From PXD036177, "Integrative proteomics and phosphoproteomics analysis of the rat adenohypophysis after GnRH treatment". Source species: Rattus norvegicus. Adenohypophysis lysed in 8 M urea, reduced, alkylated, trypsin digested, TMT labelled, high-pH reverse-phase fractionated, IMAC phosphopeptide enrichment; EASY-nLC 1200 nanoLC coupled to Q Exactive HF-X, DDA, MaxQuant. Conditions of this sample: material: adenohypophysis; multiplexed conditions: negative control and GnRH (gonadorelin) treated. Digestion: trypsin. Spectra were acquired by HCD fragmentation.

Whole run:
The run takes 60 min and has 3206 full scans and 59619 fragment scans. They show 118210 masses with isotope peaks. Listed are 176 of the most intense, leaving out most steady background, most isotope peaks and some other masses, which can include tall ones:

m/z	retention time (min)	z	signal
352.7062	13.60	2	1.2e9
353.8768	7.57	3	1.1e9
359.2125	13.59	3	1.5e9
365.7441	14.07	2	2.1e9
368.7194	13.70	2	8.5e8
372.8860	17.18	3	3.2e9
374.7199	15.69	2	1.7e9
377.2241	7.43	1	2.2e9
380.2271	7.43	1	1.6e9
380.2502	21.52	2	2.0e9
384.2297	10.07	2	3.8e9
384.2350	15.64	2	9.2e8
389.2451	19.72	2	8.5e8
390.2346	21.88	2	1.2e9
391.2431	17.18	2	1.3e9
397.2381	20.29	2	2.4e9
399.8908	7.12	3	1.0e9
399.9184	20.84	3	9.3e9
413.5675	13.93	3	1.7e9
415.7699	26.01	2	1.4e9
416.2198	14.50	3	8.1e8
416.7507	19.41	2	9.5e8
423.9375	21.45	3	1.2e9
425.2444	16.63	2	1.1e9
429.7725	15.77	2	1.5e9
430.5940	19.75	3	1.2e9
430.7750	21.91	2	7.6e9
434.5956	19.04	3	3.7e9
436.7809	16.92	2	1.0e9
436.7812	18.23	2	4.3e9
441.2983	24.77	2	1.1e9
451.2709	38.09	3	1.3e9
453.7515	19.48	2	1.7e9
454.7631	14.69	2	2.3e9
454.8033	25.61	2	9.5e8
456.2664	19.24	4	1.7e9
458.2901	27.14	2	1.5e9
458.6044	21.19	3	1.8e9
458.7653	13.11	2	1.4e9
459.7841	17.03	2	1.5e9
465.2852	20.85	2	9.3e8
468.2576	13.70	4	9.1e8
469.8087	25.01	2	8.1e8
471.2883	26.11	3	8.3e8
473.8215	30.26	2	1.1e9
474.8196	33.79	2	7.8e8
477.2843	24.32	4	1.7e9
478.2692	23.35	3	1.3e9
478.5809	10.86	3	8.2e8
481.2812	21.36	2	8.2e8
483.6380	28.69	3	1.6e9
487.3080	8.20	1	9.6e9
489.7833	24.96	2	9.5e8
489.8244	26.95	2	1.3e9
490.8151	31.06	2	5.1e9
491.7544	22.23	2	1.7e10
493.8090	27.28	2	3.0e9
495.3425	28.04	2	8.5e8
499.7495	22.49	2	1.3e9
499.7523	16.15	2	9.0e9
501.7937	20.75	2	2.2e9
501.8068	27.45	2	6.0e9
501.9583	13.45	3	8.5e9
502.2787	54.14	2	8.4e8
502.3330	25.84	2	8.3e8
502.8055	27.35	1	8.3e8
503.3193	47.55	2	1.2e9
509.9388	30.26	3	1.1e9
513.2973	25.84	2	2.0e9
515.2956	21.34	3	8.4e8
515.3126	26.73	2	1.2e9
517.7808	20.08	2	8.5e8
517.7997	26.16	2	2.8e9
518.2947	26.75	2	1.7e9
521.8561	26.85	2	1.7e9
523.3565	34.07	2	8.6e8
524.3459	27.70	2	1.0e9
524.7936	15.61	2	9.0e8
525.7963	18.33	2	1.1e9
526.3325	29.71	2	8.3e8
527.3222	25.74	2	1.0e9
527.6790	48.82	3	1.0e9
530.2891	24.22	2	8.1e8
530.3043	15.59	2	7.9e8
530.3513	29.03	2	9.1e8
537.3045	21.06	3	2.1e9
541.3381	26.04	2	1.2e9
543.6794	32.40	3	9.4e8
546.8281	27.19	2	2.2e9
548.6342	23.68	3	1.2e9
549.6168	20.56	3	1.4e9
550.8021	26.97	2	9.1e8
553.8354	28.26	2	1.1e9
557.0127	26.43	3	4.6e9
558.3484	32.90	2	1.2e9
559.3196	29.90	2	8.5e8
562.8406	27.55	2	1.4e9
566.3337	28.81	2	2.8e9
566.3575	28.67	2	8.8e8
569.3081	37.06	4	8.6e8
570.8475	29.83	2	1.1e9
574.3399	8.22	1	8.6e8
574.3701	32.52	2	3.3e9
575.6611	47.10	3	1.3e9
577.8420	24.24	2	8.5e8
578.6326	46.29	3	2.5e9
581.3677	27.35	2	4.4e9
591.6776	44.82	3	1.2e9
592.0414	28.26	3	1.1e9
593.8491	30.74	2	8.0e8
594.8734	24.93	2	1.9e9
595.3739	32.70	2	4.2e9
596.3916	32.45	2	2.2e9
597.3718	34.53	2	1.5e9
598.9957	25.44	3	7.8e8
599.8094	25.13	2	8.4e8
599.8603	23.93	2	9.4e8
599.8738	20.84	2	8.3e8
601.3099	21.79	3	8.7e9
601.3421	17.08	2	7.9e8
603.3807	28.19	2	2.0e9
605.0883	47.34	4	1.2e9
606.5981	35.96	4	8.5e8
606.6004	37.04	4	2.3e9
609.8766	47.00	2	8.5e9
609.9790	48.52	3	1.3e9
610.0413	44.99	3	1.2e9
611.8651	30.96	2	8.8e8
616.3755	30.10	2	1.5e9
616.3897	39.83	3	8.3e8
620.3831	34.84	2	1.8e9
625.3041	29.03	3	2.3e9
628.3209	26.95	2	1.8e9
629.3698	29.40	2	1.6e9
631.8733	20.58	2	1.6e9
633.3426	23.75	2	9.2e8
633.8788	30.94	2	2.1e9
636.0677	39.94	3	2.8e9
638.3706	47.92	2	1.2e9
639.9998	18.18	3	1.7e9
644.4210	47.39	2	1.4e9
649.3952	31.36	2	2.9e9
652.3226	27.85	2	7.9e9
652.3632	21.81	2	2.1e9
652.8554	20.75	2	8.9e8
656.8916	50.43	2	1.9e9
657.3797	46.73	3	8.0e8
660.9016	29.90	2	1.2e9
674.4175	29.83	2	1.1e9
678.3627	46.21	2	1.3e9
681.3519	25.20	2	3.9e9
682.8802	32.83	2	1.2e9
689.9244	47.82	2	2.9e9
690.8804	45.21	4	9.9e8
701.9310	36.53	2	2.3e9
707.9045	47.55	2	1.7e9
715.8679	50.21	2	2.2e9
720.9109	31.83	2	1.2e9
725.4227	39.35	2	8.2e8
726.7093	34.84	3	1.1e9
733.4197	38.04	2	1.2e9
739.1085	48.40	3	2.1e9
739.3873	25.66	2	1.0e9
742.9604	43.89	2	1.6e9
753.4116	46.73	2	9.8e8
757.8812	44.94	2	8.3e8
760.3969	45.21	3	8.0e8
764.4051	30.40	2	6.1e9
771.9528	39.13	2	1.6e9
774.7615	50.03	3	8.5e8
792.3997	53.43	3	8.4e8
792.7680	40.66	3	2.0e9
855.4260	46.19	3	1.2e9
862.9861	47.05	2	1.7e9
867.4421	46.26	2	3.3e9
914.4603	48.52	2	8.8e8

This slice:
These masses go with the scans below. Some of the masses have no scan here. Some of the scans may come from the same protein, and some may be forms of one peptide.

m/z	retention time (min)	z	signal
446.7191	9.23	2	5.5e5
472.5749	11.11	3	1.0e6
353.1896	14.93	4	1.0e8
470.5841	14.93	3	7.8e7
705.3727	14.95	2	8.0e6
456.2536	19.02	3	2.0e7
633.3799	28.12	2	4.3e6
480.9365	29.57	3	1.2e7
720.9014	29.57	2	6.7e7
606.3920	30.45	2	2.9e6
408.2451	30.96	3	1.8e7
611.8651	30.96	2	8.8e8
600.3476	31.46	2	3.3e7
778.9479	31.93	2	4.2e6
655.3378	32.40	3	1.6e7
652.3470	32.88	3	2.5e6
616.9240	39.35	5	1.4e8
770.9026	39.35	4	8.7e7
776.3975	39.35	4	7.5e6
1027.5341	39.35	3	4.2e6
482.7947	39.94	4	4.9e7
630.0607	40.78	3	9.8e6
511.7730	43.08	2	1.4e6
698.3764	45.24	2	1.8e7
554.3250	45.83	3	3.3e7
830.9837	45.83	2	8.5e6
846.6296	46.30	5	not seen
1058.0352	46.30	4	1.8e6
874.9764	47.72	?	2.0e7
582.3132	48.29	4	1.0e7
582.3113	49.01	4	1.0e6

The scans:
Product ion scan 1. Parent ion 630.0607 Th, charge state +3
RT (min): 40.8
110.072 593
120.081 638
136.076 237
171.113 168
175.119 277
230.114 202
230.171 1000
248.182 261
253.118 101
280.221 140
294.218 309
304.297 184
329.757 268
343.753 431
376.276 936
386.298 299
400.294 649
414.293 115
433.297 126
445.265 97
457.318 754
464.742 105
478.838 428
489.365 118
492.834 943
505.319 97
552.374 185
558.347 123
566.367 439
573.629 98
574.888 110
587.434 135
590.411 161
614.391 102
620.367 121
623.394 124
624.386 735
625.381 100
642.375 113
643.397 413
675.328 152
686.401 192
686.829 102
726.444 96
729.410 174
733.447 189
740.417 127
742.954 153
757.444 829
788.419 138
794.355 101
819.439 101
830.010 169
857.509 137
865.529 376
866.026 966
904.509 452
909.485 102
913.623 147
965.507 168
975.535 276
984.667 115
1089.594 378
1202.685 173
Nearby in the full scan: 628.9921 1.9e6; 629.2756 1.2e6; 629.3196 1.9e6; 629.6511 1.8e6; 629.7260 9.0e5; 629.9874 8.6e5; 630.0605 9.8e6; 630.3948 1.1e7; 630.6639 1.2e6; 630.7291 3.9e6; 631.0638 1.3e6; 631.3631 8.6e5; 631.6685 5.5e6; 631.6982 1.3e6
Matches:
  [TMT6plex]-K[TMT6plex]VINAFND[Dehydrated]GLK[TMT6plex] | good, 85%
Peak annotations: y1 at 376.276, y2 at 489.365, y4 at 643.397, y5 at 757.444, y6 at 904.509, y7 at 975.535, y8 at 1089.594, y9 at 1202.685, b1 at 587.434, b1++ at 294.218, b2++ at 343.753, b3++ at 400.294, b4 at 913.623, b4++ at 457.318, b5 at 984.667, b5++ at 492.834, b6++ at 566.367, b7++ at 623.394, y4-H2O at 625.381, y5-NH3 at 740.417, y10-H2O++ at 642.375, b7-H2O++ at 614.391, parent-NH3+++ at 624.386, GL internal at 171.113, imm(F) at 120.081, whole tag at 230.171

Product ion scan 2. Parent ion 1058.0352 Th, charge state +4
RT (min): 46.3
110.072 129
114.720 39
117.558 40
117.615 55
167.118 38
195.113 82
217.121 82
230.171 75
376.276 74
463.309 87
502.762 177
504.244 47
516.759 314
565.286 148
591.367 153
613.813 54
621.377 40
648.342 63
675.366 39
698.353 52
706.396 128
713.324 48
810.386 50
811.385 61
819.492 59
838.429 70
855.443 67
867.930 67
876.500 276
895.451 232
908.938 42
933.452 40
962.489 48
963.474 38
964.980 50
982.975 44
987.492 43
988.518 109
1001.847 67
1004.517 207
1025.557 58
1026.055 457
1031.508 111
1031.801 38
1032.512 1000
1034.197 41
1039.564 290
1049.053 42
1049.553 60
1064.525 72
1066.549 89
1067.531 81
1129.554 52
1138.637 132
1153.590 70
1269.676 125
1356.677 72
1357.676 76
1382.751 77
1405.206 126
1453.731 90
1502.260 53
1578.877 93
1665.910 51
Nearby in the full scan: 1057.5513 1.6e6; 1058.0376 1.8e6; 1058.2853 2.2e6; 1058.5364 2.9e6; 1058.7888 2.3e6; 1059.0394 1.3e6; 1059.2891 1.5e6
Matches:
  [TMT6plex]-YGPQYGHPPPPPPPPDYGPHADSPVLMVYGLDQSK[TMT6plex] | firm, 99%
Peak annotations: y1 at 376.276, y2 at 463.309, y3 at 591.367, y4 at 706.396, y6 at 876.500, y7 at 1039.564, y8 at 1138.637, y9 at 1269.676, y10 at 1382.751, y12 at 1578.877, y13 at 1665.910, y19++ at 1153.590, y23++ at 1356.677, y24++ at 1405.206, y25++ at 1453.731, y26++ at 1502.260, y26+++ at 1001.847, y27+++ at 1034.197, y28+++ at 1066.549, b4 at 675.366, b5 at 838.429, b6 at 895.451, b7 at 1032.512, b7++ at 516.759, b8 at 1129.554, b8++ at 565.286, b9++ at 613.813, b16++ at 962.489, b26+++ at 987.492, a7 at 1004.517, PP-CO internal at 167.118, PP internal at 195.113, PPPPD internal at 504.244, imm(H) at 110.072, whole tag at 230.171

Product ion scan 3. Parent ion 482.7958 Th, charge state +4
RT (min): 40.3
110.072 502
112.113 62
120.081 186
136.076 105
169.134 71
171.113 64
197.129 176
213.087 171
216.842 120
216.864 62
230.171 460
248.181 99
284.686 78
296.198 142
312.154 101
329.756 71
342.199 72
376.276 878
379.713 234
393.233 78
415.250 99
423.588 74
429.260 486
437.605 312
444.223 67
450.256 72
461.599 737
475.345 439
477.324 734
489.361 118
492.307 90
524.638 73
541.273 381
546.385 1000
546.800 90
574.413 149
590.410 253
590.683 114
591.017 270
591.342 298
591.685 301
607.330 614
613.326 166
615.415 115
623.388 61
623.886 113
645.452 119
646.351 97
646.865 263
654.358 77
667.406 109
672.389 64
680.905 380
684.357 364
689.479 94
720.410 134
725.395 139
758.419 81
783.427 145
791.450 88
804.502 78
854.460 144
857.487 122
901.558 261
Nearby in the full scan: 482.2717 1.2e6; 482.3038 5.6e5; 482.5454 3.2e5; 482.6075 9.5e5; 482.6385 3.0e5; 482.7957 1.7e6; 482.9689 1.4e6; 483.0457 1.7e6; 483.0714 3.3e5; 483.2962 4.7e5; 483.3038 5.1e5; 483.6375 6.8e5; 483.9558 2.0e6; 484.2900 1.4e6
Matches:
  [TMT6plex]-K[TMT6plex]VINAFNDGLK[TMT6plex] and a sodium ion in place of a proton (+21.982 Da), position not fixed by the fragments | speculative, 25%
Peak annotations: y1 at 376.276, y2 at 489.361, y3 at 546.385, y4++ at 342.199, b7++ at 623.388, b9++ at 720.410, y9-NH3++ at 613.326, imm(F) at 120.081, whole tag at 230.171

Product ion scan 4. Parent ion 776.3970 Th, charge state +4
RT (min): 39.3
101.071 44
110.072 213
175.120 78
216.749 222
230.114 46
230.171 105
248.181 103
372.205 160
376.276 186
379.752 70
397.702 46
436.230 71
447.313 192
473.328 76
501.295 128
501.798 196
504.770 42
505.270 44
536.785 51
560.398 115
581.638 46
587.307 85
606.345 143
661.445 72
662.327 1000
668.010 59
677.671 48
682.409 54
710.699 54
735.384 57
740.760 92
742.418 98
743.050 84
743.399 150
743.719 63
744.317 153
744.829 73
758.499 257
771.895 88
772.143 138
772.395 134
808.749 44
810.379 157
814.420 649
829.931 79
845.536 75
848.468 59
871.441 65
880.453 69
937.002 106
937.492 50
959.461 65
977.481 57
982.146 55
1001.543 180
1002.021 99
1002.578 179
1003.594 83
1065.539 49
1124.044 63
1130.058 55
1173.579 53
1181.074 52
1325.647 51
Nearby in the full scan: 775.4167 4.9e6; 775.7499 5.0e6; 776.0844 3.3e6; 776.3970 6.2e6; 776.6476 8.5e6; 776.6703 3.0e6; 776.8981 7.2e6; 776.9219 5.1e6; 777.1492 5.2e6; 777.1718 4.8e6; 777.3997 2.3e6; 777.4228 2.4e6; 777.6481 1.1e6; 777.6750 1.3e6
Matches:
  [TMT6plex]-GTFAHLSELHC[Carbamidomethyl]DK[TMT6plex]LHVDPENFR with a sodium ion in place of a proton (+21.982 Da); the site is not settled | tentative, 40%
Peak annotations: y1 at 175.120, y3 at 436.230, y5 at 662.327, y10++ at 742.418, y13++ at 959.461, y14+++ at 677.671, y16++ at 1124.044, b4 at 606.345, b5 at 743.399, b5++ at 372.205, b8++ at 536.785, b12++ at 810.379, b15+++ at 743.050, b17+++ at 814.420, b19-NH3++ at 1325.647, parent-H2O++++ at 771.895, parent-NH3++++ at 772.143, imm(H) at 110.072, whole tag at 230.171, parent-NH3++++ iso1 at 772.395

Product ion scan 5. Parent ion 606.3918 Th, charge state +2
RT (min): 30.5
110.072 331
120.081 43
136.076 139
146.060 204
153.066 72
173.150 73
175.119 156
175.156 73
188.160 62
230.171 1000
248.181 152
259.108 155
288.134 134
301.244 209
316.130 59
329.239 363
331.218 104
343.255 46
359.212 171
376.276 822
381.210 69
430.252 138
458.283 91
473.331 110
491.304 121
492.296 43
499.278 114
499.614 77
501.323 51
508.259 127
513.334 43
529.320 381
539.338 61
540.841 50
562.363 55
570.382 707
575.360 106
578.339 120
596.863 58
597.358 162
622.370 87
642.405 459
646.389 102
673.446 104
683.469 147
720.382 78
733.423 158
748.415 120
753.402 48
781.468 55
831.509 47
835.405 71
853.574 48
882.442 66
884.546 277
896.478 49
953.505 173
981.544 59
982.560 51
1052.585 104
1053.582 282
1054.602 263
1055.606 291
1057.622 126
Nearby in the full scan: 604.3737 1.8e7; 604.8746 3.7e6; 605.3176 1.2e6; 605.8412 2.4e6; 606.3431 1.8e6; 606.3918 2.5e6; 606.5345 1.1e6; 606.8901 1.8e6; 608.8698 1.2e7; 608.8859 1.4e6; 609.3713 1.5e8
Matches:
  [TMT6plex]-EAVLPPK[TMT6plex] | firm, 98%
Peak annotations: y1 at 376.276, y2 at 473.331, y3 at 570.382, y4 at 683.469, y6 at 853.574, b1 at 359.212, b2 at 430.252, b3 at 529.320, b4 at 642.405, a1 at 331.218, a3 at 501.323, whole tag at 230.171

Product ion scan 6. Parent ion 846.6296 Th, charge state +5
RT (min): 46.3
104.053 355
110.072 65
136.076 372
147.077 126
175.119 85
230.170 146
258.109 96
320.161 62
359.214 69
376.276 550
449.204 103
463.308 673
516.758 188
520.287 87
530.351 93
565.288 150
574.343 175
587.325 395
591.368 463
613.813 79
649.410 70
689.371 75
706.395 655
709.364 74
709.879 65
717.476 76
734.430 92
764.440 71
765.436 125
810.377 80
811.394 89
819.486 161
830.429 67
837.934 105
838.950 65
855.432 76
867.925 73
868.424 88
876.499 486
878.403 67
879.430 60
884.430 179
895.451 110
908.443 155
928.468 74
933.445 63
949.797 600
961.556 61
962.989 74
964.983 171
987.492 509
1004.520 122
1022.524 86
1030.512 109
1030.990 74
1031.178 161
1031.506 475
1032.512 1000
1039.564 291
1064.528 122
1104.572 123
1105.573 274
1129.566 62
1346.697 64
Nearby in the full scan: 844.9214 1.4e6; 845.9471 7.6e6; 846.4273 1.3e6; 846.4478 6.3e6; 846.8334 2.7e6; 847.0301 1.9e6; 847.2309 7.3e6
Same neutral mass as scan 2, in a different charge state and at about the same time. Shared peaks include scan 2's b9++, b26+++, y1, y2, y3, y4, y6 and y7.
Matches:
  [TMT6plex]-YGPQYGHPPPPPPPPDYGPHADSPVLMVYGLDQSK[TMT6plex] | good, 90%
Peak annotations: y1 at 376.276, y2 at 463.308, y3 at 591.368, y4 at 706.395, y5 at 819.486, y6 at 876.499, y7 at 1039.564, y7++ at 520.287, b6 at 895.451, b7 at 1032.512, b7++ at 516.758, b8 at 1129.566, b8++ at 565.288, b9++ at 613.813, b23+++ at 884.430, b25+++ at 949.797, b26+++ at 987.492, b27+++ at 1031.178, y3-NH3 at 574.343, y4-NH3 at 689.371, a7 at 1004.520, VYG internal at 320.161, YGLD internal at 449.204, imm(M) at 104.053, imm(H) at 110.072, imm(Y) at 136.076, whole tag at 230.170, b27+++ iso1 at 1031.506

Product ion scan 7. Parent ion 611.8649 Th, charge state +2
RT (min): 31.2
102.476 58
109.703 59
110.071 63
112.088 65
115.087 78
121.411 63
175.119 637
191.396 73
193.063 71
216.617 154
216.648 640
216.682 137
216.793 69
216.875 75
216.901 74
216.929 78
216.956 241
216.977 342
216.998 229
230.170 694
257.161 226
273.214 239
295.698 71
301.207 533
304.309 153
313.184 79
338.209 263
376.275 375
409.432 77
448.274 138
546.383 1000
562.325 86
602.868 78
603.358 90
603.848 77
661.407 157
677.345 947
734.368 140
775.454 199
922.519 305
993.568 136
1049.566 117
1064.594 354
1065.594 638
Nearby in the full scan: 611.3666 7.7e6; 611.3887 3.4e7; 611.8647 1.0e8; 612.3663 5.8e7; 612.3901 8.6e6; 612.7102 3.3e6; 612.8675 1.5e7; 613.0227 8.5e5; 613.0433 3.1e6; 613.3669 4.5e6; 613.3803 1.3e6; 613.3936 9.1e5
Matches:
  [TMT6plex]-AFNDGLK[TMT6plex] | firm, 99%
Peak annotations: y1 at 376.275, y3 at 546.383, y4 at 661.407, y5 at 775.454, y6 at 922.519, b1 at 301.207, b2 at 448.274, b3 at 562.325, b4 at 677.345, b5 at 734.368, a1 at 273.214, whole tag at 230.170

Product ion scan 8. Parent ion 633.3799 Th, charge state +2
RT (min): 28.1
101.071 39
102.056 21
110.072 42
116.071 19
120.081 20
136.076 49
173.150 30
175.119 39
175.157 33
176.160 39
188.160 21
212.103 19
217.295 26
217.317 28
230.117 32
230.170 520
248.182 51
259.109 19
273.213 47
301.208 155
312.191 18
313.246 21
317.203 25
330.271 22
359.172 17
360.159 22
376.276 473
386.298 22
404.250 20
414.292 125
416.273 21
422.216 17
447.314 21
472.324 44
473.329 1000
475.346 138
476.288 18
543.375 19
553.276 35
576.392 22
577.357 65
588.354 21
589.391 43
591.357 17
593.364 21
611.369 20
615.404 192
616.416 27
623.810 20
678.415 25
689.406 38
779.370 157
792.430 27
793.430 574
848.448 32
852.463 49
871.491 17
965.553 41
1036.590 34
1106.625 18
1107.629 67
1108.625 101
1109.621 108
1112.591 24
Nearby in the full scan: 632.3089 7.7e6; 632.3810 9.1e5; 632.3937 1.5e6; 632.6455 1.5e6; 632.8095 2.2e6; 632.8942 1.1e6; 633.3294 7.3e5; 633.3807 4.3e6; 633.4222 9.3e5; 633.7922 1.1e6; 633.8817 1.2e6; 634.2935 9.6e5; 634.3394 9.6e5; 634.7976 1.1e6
Matches:
  [TMT6plex]-ALYTN[Deamidated]PK[TMT6plex] | firm, 99%
Peak annotations: y1 at 376.276, y2 at 473.329, y3 at 588.354, y4 at 689.406, y5 at 852.463, y6 at 965.553, b1 at 301.208, b2 at 414.292, b3 at 577.357, b5 at 793.430, a1 at 273.213, a2 at 386.298, imm(Y) at 136.076, whole tag at 230.170

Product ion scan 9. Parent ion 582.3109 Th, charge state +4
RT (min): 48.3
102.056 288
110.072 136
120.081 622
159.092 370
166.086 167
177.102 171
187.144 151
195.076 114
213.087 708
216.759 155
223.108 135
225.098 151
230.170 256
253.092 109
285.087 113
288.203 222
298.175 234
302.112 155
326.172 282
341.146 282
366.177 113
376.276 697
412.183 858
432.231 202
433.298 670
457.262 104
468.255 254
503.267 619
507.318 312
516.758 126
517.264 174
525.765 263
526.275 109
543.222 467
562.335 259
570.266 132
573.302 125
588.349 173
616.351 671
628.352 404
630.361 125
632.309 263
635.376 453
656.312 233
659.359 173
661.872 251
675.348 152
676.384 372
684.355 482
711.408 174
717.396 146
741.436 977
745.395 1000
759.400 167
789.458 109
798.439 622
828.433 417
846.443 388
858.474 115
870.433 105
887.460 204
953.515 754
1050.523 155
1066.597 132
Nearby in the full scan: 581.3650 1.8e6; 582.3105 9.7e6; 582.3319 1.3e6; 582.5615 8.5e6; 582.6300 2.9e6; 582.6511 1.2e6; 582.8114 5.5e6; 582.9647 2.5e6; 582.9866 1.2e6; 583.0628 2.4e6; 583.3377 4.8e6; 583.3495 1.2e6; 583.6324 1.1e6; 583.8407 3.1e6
Matches:
  [TMT6plex]-SDALETLGFLN[Deamidated]HYQMK[TMT6plex] | firm, 99%
Peak annotations: y1 at 376.276, y2 at 507.318, y3 at 635.376, y4 at 798.439, y5++ at 468.255, y6 at 1050.523, y6++ at 525.765, y9++ at 684.355, b2 at 432.231, b3 at 503.267, b4 at 616.351, b5 at 745.395, b6 at 846.443, b6-H2O at 828.433, a5 at 717.396, LN[Deamidated]H internal at 366.177, imm(E) at 102.056, imm(H) at 110.072, imm(F) at 120.081, whole tag at 230.170

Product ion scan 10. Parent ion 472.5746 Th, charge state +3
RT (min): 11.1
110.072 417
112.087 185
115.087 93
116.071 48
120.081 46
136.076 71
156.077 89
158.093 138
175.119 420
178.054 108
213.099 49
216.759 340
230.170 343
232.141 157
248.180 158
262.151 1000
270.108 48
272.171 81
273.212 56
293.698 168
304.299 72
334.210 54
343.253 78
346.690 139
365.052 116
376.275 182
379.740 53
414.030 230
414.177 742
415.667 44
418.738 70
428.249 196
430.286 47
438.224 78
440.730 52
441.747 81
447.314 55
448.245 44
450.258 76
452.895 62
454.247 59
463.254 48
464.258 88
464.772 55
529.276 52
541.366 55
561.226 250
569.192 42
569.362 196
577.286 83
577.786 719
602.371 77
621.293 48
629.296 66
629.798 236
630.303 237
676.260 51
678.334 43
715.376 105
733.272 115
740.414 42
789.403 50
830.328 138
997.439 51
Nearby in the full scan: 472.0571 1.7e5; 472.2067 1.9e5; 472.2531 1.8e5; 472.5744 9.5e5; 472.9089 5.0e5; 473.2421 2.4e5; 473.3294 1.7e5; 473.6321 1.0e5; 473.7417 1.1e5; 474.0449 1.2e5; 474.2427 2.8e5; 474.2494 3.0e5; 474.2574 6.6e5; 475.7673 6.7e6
Matches:
  [TMT6plex]-ISRPGDSDD[Dehydrated]SR | fair, 65%
  [TMT6plex]-ISRPGDSD[Dehydrated]DSR | speculative, 15%
  [TMT6plex]-ISRPGDS[Dehydrated]DDSR | speculative, 10%
Same sequence; the site is what is uncertain.
Peak annotations, taking the likeliest candidate: y1 at 175.119, y2 at 262.151, y5 at 561.226, y6 at 676.260, y7 at 733.272, y8 at 830.328, y8++ at 415.667, b1 at 343.253, b2 at 430.286, b3++ at 293.698, b6++ at 428.249, b8++ at 529.276, b9++ at 577.786, y1-NH3 at 158.093, b3-NH3 at 569.362, b7-NH3++ at 463.254, PGD internal at 270.108, imm(R-NH3) at 112.087, whole tag at 230.170

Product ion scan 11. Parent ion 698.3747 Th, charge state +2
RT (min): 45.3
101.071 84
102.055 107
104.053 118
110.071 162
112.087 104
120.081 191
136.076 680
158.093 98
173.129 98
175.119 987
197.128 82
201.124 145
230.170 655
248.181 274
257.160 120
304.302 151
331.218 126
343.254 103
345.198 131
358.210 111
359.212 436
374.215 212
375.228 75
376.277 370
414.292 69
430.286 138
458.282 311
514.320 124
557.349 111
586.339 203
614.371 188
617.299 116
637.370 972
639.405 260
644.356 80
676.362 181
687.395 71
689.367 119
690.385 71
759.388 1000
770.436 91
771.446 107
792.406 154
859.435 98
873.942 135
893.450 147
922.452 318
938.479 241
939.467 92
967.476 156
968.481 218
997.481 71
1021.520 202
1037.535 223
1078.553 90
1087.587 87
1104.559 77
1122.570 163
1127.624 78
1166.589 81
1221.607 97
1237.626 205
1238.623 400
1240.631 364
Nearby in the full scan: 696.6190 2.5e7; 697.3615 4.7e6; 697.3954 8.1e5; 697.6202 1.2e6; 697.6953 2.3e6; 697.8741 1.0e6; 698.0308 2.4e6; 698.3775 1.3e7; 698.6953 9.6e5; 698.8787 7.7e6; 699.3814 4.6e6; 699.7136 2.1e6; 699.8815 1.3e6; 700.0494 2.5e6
Matches:
  [TMT6plex]-EVWDYVTVR | good, 90%
Peak annotations: y1 at 175.119, y5 at 637.370, y7 at 938.479, y8 at 1037.535, b1 at 359.212, b2 at 458.282, b3 at 644.356, b4 at 759.388, b5 at 922.452, b6 at 1021.520, b7 at 1122.570, y1-NH3 at 158.093, y2-NH3 at 257.160, y3-NH3 at 358.210, b7-H2O at 1104.559, a1 at 331.218, a2 at 430.286, parent-H2O++ at 689.367, VT-CO internal at 173.129, VT internal at 201.124, imm(E) at 102.055, imm(R-NH3) at 112.087, imm(Y) at 136.076, whole tag at 230.170

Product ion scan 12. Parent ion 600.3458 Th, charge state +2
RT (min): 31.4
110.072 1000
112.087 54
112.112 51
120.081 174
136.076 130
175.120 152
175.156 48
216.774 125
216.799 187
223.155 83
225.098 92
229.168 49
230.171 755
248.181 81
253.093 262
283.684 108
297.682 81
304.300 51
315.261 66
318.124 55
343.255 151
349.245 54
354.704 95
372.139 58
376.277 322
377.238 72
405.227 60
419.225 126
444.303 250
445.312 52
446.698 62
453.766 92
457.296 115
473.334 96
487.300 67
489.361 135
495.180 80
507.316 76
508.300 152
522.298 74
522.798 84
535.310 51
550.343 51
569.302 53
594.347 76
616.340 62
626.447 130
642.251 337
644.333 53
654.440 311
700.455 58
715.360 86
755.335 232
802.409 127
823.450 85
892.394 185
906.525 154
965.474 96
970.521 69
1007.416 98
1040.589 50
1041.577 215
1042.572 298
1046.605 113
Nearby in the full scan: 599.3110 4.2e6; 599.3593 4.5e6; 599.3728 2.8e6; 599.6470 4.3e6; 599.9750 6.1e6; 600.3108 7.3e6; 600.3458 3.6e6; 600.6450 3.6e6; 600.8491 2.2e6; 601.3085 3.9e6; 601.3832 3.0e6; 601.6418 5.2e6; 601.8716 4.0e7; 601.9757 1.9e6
Matches:
  [TMT6plex]-FSAASMK[TMT6plex] | good, 90%
Peak annotations: y1 at 376.277, y2 at 507.316, y3 at 594.347, y6 at 823.450, b1 at 377.238, b3 at 535.310, a1 at 349.245, imm(F) at 120.081, whole tag at 230.171
Another precursor seems to contribute: [TMT6plex]-IGGHGGEYGEEALQR (3+), giving y1 at 175.120, b3 at 457.296, y4 at 487.300, y5 at 616.340, y7 at 802.409, y8 at 965.474

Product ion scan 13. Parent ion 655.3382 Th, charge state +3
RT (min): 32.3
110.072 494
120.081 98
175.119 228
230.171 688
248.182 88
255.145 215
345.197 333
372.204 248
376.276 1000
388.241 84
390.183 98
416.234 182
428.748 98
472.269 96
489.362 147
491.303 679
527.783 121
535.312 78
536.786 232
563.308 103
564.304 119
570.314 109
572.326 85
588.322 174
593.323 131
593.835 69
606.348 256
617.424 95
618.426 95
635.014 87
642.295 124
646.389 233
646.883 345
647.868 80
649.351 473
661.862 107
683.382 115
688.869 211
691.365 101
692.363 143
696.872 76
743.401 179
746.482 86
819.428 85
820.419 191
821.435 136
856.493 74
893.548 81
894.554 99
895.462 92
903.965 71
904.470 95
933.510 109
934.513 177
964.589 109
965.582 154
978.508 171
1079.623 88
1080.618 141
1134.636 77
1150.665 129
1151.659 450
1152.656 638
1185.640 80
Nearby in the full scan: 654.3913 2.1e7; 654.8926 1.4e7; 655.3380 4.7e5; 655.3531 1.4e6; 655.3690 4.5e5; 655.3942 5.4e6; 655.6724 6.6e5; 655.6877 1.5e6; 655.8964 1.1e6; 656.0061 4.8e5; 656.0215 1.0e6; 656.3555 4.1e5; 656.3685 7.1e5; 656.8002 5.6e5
Matches:
  [TMT6plex]-GTFAHLSELHC[Trioxidation]DK[TMT6plex] | good, 90%
Peak annotations: y1 at 376.276, y2 at 491.303, y3 at 642.295, y4++ at 390.183, b2 at 388.241, b3 at 535.312, b4 at 606.348, b5 at 743.401, b5++ at 372.204, b6 at 856.493, b6++ at 428.748, b7++ at 472.269, b8++ at 536.786, b9 at 1185.640, b9++ at 593.323, b10++ at 661.862, b8-H2O++ at 527.783, imm(H) at 110.072, imm(F) at 120.081, whole tag at 230.171

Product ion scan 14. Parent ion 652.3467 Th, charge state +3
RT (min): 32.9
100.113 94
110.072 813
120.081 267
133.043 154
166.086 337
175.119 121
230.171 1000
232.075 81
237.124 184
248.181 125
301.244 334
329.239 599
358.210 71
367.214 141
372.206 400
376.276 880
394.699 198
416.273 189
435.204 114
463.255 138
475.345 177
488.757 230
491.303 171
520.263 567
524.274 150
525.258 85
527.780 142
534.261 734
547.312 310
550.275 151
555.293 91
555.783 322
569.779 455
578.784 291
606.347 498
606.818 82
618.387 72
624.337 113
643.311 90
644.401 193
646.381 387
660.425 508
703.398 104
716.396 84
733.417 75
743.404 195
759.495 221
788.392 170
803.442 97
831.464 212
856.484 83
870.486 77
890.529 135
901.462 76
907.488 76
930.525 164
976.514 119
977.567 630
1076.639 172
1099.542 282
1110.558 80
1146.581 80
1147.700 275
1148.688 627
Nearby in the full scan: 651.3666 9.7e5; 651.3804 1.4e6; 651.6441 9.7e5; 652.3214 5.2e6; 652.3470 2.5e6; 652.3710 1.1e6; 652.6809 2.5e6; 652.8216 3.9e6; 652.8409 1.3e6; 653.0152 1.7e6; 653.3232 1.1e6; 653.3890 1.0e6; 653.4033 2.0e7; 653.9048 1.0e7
Relative to scan 13, the neutral mass is about 8.97 Da lighter. The peaks in common include that scan's b4, b5, b5++, b6, y1 and y2.
Matches:
  [TMT6plex]-GTFAHLS[Dehydrated]ELHC[Carbamidomethyl]DK[TMT6plex] | good, 85%
  [TMT6plex]-GTFAHLSE[Dehydrated]LHC[Carbamidomethyl]DK[TMT6plex] | speculative, 5%
Same sequence; the site is what is uncertain.
Peak annotations, taking the likeliest candidate: y1 at 376.276, y2 at 491.303, y4 at 788.392, y4++ at 394.699, y7 at 1099.542, y7++ at 550.275, y8++ at 606.818, b4 at 606.347, b5 at 743.404, b5++ at 372.206, b6 at 856.484, b7++ at 463.255, b8++ at 527.780, imm(H) at 110.072, imm(F) at 120.081, imm(C(cam)) at 133.043, whole tag at 230.171

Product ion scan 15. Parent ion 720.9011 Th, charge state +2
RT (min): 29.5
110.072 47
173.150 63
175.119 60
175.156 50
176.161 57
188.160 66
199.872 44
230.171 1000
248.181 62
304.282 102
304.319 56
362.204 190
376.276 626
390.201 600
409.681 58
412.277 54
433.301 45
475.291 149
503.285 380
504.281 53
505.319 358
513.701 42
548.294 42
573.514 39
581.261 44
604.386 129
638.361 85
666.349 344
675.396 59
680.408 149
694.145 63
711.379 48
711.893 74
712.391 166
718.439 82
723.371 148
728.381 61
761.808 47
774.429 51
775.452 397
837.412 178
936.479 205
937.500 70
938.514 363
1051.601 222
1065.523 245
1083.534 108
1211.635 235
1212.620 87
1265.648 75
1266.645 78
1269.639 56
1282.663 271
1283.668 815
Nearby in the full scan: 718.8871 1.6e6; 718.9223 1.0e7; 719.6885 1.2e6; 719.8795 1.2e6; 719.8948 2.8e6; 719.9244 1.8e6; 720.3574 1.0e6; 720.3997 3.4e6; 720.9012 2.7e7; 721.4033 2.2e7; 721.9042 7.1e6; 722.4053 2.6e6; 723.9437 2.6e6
Matches:
  [TMT6plex]-C[Carbamidomethyl]LYGNVEK[TMT6plex] | firm, 99%
Peak annotations: y1 at 376.276, y2 at 505.319, y3 at 604.386, y5 at 775.452, y6 at 938.514, y7 at 1051.601, b1 at 390.201, b2 at 503.285, b3 at 666.349, b4 at 723.371, b5 at 837.412, b6 at 936.479, b7 at 1065.523, a1 at 362.204, a2 at 475.291, parent-H2O++ at 711.893, parent-NH3++ at 712.391, whole tag at 230.171

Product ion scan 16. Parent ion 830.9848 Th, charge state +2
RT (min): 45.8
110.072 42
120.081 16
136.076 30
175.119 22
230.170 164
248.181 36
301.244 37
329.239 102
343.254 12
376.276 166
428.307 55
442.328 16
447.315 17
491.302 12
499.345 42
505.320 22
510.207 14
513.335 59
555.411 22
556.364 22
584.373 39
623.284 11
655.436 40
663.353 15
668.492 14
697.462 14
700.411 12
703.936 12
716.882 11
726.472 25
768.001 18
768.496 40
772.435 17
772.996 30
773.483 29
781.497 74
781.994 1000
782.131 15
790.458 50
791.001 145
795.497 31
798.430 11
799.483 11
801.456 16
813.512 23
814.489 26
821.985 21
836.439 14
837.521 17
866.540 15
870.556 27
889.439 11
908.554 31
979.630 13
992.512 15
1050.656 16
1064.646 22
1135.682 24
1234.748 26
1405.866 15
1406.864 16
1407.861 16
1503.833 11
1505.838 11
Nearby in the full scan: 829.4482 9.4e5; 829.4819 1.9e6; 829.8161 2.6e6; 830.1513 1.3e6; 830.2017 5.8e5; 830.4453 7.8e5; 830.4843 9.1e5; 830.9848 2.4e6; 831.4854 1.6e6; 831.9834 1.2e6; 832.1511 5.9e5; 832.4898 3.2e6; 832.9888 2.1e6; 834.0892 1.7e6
Matches:
  [TMT6plex]-VVAGVAS[Phospho]ALAHK[TMT6plex] | firm, 99%
Peak annotations: y1 at 376.276, y2 at 513.335, y3 at 584.373, y4 at 697.462, y5 at 768.496, b1 at 329.239, b2 at 428.307, b3 at 499.345, b4 at 556.364, b5 at 655.436, b6 at 726.472, y6-H3PO4 at 837.521, y7-H3PO4 at 908.554, y9-H3PO4 at 1064.646, y10-H3PO4 at 1135.682, y11-H3PO4 at 1234.748, b7-H3PO4 at 795.497, b10-H3PO4 at 1050.656, a1 at 301.244, parent-H3PO4++ at 781.994, parent-H2O++ at 821.985, imm(H) at 110.072, whole tag at 230.170

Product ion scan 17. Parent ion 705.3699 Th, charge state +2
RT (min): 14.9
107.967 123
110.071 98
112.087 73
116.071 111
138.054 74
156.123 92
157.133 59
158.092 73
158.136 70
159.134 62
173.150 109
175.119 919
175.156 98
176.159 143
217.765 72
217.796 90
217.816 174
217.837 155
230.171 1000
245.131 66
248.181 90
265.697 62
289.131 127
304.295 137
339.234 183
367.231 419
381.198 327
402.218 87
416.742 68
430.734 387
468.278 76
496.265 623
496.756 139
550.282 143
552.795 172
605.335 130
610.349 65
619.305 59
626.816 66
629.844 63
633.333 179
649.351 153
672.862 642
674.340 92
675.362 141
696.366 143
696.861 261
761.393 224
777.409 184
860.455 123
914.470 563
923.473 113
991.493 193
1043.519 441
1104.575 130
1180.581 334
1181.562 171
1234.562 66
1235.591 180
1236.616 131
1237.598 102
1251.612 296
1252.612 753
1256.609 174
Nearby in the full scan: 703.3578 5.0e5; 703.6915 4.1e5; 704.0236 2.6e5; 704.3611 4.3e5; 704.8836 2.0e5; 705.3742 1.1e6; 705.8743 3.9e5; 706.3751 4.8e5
Matches:
  [TMT6plex]-HEHQVMLMR | firm, 99%
Peak annotations: y1 at 175.119, y4 at 550.282, y5 at 649.351, y6 at 777.409, y7 at 914.470, y8 at 1043.519, b1 at 367.231, b2 at 496.265, b3 at 633.333, b4 at 761.393, b4++ at 381.198, b5 at 860.455, b5++ at 430.734, b6 at 991.493, b7 at 1104.575, b7++ at 552.795, y1-NH3 at 158.092, y2-NH3 at 289.131, y3-NH3 at 402.218, a1 at 339.234, a2 at 468.278, a3 at 605.335, parent-H2O++ at 696.366, parent-NH3++ at 696.861, ML internal at 245.131, imm(H) at 110.071, imm(R-NH3) at 112.087, whole tag at 230.171

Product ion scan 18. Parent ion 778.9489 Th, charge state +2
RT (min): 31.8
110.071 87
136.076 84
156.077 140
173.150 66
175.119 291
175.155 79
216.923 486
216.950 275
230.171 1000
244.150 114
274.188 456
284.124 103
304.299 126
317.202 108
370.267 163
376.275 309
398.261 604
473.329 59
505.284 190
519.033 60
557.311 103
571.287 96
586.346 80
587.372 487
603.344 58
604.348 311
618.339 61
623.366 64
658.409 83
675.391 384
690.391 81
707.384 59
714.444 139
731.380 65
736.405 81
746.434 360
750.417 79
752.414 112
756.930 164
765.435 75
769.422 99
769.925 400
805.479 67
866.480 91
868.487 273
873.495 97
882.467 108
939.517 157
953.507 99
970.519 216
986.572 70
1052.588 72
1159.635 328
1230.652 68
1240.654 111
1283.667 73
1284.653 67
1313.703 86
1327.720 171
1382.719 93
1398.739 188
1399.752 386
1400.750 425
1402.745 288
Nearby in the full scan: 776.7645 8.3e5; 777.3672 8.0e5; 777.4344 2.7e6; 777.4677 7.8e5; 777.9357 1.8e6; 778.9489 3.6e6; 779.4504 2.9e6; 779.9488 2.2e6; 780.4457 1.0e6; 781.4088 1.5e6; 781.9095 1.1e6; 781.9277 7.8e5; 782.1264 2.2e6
Matches:
  [TMT6plex]-PAPGAEFAPNK[TMT6plex] | firm, 99%
Peak annotations: y1 at 376.275, y3 at 587.372, y4 at 658.409, y5 at 805.479, y9 at 1159.635, b2 at 398.261, b5 at 623.366, b6 at 752.414, b8 at 970.519, a2 at 370.267, whole tag at 230.171

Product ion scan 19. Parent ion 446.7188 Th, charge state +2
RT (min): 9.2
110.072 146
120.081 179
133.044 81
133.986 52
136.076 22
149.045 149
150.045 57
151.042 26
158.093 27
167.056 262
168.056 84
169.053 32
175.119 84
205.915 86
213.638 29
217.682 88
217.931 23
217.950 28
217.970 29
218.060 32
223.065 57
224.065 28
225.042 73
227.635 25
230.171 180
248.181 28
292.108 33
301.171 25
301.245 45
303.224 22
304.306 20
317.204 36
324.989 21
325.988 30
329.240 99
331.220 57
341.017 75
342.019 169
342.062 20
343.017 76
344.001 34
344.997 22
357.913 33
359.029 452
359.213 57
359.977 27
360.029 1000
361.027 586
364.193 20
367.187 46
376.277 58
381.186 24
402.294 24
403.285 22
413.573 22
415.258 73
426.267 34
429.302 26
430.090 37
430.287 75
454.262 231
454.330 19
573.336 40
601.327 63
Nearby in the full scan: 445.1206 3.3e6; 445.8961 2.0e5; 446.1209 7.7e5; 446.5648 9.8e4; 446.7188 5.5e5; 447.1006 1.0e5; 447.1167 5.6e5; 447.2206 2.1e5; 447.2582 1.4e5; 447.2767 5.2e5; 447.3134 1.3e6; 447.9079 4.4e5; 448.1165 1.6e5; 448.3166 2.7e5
Matches: no reliable match

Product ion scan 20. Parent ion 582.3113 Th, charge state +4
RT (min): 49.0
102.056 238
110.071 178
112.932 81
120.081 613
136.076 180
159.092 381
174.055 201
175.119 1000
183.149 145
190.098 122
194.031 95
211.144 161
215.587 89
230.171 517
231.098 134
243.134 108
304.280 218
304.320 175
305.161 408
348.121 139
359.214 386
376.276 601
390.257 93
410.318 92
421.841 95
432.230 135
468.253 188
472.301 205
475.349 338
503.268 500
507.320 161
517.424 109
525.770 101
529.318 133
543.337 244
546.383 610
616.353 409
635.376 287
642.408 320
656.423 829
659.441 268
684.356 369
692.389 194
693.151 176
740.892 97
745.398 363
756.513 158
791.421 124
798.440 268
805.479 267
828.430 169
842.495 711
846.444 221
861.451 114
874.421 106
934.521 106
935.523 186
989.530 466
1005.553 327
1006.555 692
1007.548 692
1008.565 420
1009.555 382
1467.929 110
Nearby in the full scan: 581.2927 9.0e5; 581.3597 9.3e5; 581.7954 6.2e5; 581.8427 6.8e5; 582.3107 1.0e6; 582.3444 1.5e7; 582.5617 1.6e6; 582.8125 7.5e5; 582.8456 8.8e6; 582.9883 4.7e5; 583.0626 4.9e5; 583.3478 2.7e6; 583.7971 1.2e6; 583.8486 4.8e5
Same precursor as scan 9. Recurring here: that scan's b6, y1, y2, y3, y4, y5++, y6++ and y9++.
Matches:
  [TMT6plex]-SDALETLGFLN[Deamidated]HYQMK[TMT6plex] | firm, 98%
Peak annotations: y1 at 376.276, y2 at 507.320, y3 at 635.376, y4 at 798.440, y5++ at 468.253, y6++ at 525.770, y9++ at 684.356, y10++ at 740.892, y11++ at 791.421, b2 at 432.230, b3 at 503.268, b4 at 616.353, b5 at 745.398, b6 at 846.444, b6-H2O at 828.430, imm(E) at 102.056, imm(H) at 110.071, imm(F) at 120.081, imm(Y) at 136.076, whole tag at 230.171

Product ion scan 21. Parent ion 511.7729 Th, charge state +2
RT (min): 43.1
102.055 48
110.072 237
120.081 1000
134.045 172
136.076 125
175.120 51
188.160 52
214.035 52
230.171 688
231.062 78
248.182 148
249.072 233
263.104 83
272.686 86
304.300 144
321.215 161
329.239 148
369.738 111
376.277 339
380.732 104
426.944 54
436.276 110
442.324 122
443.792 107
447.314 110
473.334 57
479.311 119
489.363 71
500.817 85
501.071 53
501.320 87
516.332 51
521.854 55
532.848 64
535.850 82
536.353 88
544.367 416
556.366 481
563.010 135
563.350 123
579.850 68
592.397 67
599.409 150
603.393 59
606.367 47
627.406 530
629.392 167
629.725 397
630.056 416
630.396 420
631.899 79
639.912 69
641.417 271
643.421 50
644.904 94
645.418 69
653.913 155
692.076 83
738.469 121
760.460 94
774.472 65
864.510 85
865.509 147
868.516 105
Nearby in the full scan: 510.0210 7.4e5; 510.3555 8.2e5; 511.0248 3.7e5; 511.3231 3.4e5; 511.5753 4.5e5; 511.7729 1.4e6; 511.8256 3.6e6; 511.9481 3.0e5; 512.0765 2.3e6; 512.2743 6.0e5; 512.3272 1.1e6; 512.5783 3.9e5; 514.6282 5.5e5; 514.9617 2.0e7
Matches:
  [TMT6plex]-VINAFDD | firm, 98%
Peak annotations: y1 at 134.045, y2 at 249.072, b1 at 329.239, b2 at 442.324, b3 at 556.366, b4 at 627.406, b5 at 774.472, y2-H2O at 231.062, a4 at 599.409, imm(F) at 120.081, whole tag at 230.171

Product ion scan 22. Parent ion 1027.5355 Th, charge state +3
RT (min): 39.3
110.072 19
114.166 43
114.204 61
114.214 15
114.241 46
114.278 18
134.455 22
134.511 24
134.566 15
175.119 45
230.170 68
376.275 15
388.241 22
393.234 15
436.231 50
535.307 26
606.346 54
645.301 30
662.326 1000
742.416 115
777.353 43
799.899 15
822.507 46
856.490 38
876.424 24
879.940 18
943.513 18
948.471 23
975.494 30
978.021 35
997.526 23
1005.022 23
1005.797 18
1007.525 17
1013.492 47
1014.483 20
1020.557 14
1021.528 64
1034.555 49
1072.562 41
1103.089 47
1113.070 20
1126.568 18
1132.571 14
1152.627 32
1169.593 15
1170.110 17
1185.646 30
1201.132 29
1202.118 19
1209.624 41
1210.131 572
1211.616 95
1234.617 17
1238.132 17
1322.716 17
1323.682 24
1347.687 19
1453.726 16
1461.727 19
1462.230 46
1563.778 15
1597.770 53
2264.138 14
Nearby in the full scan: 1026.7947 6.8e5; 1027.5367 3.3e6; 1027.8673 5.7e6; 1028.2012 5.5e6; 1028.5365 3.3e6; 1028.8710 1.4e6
Relative to scan 13, this peptide measures about 1116.59 Da heavier. Shared peaks include scan 13's b2, b3, b4, b6 and b9. Moved by the same mass, divided by the ion's charge: that scan's y4++ to 948.471 (y13++ here).
Matches:
  [TMT6plex]-GTFAHLSELHC[Carbamidomethyl]DK[TMT6plex]LHVDPENFR | firm, 99%
Peak annotations: y1 at 175.119, y3 at 436.231, y5 at 662.326, y6 at 777.353, y7 at 876.424, y8 at 1013.492, y9 at 1126.568, y10++ at 742.416, y12++ at 879.940, y13++ at 948.471, y14++ at 1005.022, y16++ at 1113.070, y17++ at 1169.593, y18++ at 1238.132, b2 at 388.241, b3 at 535.307, b4 at 606.346, b6 at 856.490, b7 at 943.513, b8 at 1072.562, b9 at 1185.646, b10 at 1322.716, b12 at 1597.770, b13++ at 978.021, b14++ at 1034.555, b15++ at 1103.089, b16++ at 1152.627, b17++ at 1210.131, b21++ at 1453.726, y5-NH3 at 645.301, b17-H2O++ at 1201.132, parent-H2O+++ at 1021.528, imm(H) at 110.072, whole tag at 230.170

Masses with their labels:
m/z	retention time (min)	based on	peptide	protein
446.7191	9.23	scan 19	no label	-
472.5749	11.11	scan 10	[TMT6plex]-ISRPGDSDD[Dehydrated]SR (site uncertain)	Hnrnpl
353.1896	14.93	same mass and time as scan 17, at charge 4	[TMT6plex]-HEHQVMLMR	Nono
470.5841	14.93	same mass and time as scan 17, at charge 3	[TMT6plex]-HEHQVMLMR	Nono
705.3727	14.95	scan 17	[TMT6plex]-HEHQVMLMR	Nono
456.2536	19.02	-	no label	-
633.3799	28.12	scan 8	[TMT6plex]-ALYTN[Deamidated]PK[TMT6plex]	Scpep1
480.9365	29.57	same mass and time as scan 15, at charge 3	[TMT6plex]-C[Carbamidomethyl]LYGNVEK[TMT6plex]	Hnrnpl
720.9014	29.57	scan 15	[TMT6plex]-C[Carbamidomethyl]LYGNVEK[TMT6plex]	Hnrnpl
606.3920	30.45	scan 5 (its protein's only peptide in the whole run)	[TMT6plex]-EAVLPPK[TMT6plex]	Tmem69 (rests on one peptide)
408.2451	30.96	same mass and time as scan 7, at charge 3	[TMT6plex]-AFNDGLK[TMT6plex]	Hbb (or a close relative)
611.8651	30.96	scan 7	[TMT6plex]-AFNDGLK[TMT6plex]	Hbb (or a close relative)
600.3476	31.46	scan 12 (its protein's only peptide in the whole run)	[TMT6plex]-FSAASMK[TMT6plex]	Nisch (rests on one peptide)
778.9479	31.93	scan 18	[TMT6plex]-PAPGAEFAPNK[TMT6plex]	Nono
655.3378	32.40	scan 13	[TMT6plex]-GTFAHLSELHC[Trioxidation]DK[TMT6plex]	Hbb (or a close relative)
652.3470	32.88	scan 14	[TMT6plex]-GTFAHLS[Dehydrated]ELHC[Carbamidomethyl]DK[TMT6plex] (site uncertain)	Hbb (or a close relative)
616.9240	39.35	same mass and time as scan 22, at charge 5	[TMT6plex]-GTFAHLSELHC[Carbamidomethyl]DK[TMT6plex]LHVDPENFR	Hbb (or a close relative)
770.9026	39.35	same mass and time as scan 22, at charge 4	[TMT6plex]-GTFAHLSELHC[Carbamidomethyl]DK[TMT6plex]LHVDPENFR	Hbb (or a close relative)
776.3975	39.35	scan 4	[TMT6plex]-GTFAHLSELHC[Carbamidomethyl]DK[TMT6plex]LHVDPENFR with a sodium ion in place of a proton (+21.982 Da); the site is not settled (only a guess)	Hbb (or a close relative), if the peptide is right
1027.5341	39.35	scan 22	[TMT6plex]-GTFAHLSELHC[Carbamidomethyl]DK[TMT6plex]LHVDPENFR	Hbb (or a close relative)
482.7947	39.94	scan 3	[TMT6plex]-K[TMT6plex]VINAFNDGLK[TMT6plex] and a sodium ion in place of a proton (+21.982 Da), position not fixed by the fragments (only a guess)	Hbb (or a close relative), if the peptide is right
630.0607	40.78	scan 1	[TMT6plex]-K[TMT6plex]VINAFND[Dehydrated]GLK[TMT6plex]	Hbb (or a close relative)
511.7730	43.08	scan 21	[TMT6plex]-VINAFDD	Hbb (or a close relative)
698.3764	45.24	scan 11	[TMT6plex]-EVWDYVTVR	Scpep1
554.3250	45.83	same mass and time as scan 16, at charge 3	[TMT6plex]-VVAGVAS[Phospho]ALAHK[TMT6plex]	Hbb (or a close relative)
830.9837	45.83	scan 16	[TMT6plex]-VVAGVAS[Phospho]ALAHK[TMT6plex]	Hbb (or a close relative)
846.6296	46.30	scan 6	[TMT6plex]-YGPQYGHPPPPPPPPDYGPHADSPVLMVYGLDQSK[TMT6plex]	Hnrnpl
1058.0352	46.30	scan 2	[TMT6plex]-YGPQYGHPPPPPPPPDYGPHADSPVLMVYGLDQSK[TMT6plex]	Hnrnpl
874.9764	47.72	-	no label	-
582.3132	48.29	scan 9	[TMT6plex]-SDALETLGFLN[Deamidated]HYQMK[TMT6plex]	Hnrnpl
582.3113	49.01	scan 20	[TMT6plex]-SDALETLGFLN[Deamidated]HYQMK[TMT6plex]	Hnrnpl

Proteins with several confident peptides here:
- Scans 1, 7, 13, 14, 16, 21 and 22: 6 peptides of Hemoglobin subunit beta-1 (Hbb, P02091). These scans cover residues 67-77, 84-105 and 134-145 of its 147 residues. Each could also come from a close relative. Scans 3 and 4 may belong here too.
- Scans 2, 6, 9, 10, 15 and 20: 4 peptides of Heterogeneous nuclear ribonucleoprotein L (Hnrnpl, F1LQ48). These scans cover residues 176-186, 393-427, 438-445 and 587-602 of its 623 residues.
- Scans 8 and 11: 2 peptides of Retinoid-inducible serine carboxypeptidase (Scpep1, Q920A6). These scans cover residues 38-46 and 401-407 of its 452 residues.
- Scans 17 and 18: 2 peptides of Non-POU domain-containing octamer-binding protein (Nono, Q5FVM4). These scans cover residues 310-318 and 462-472 of its 476 residues.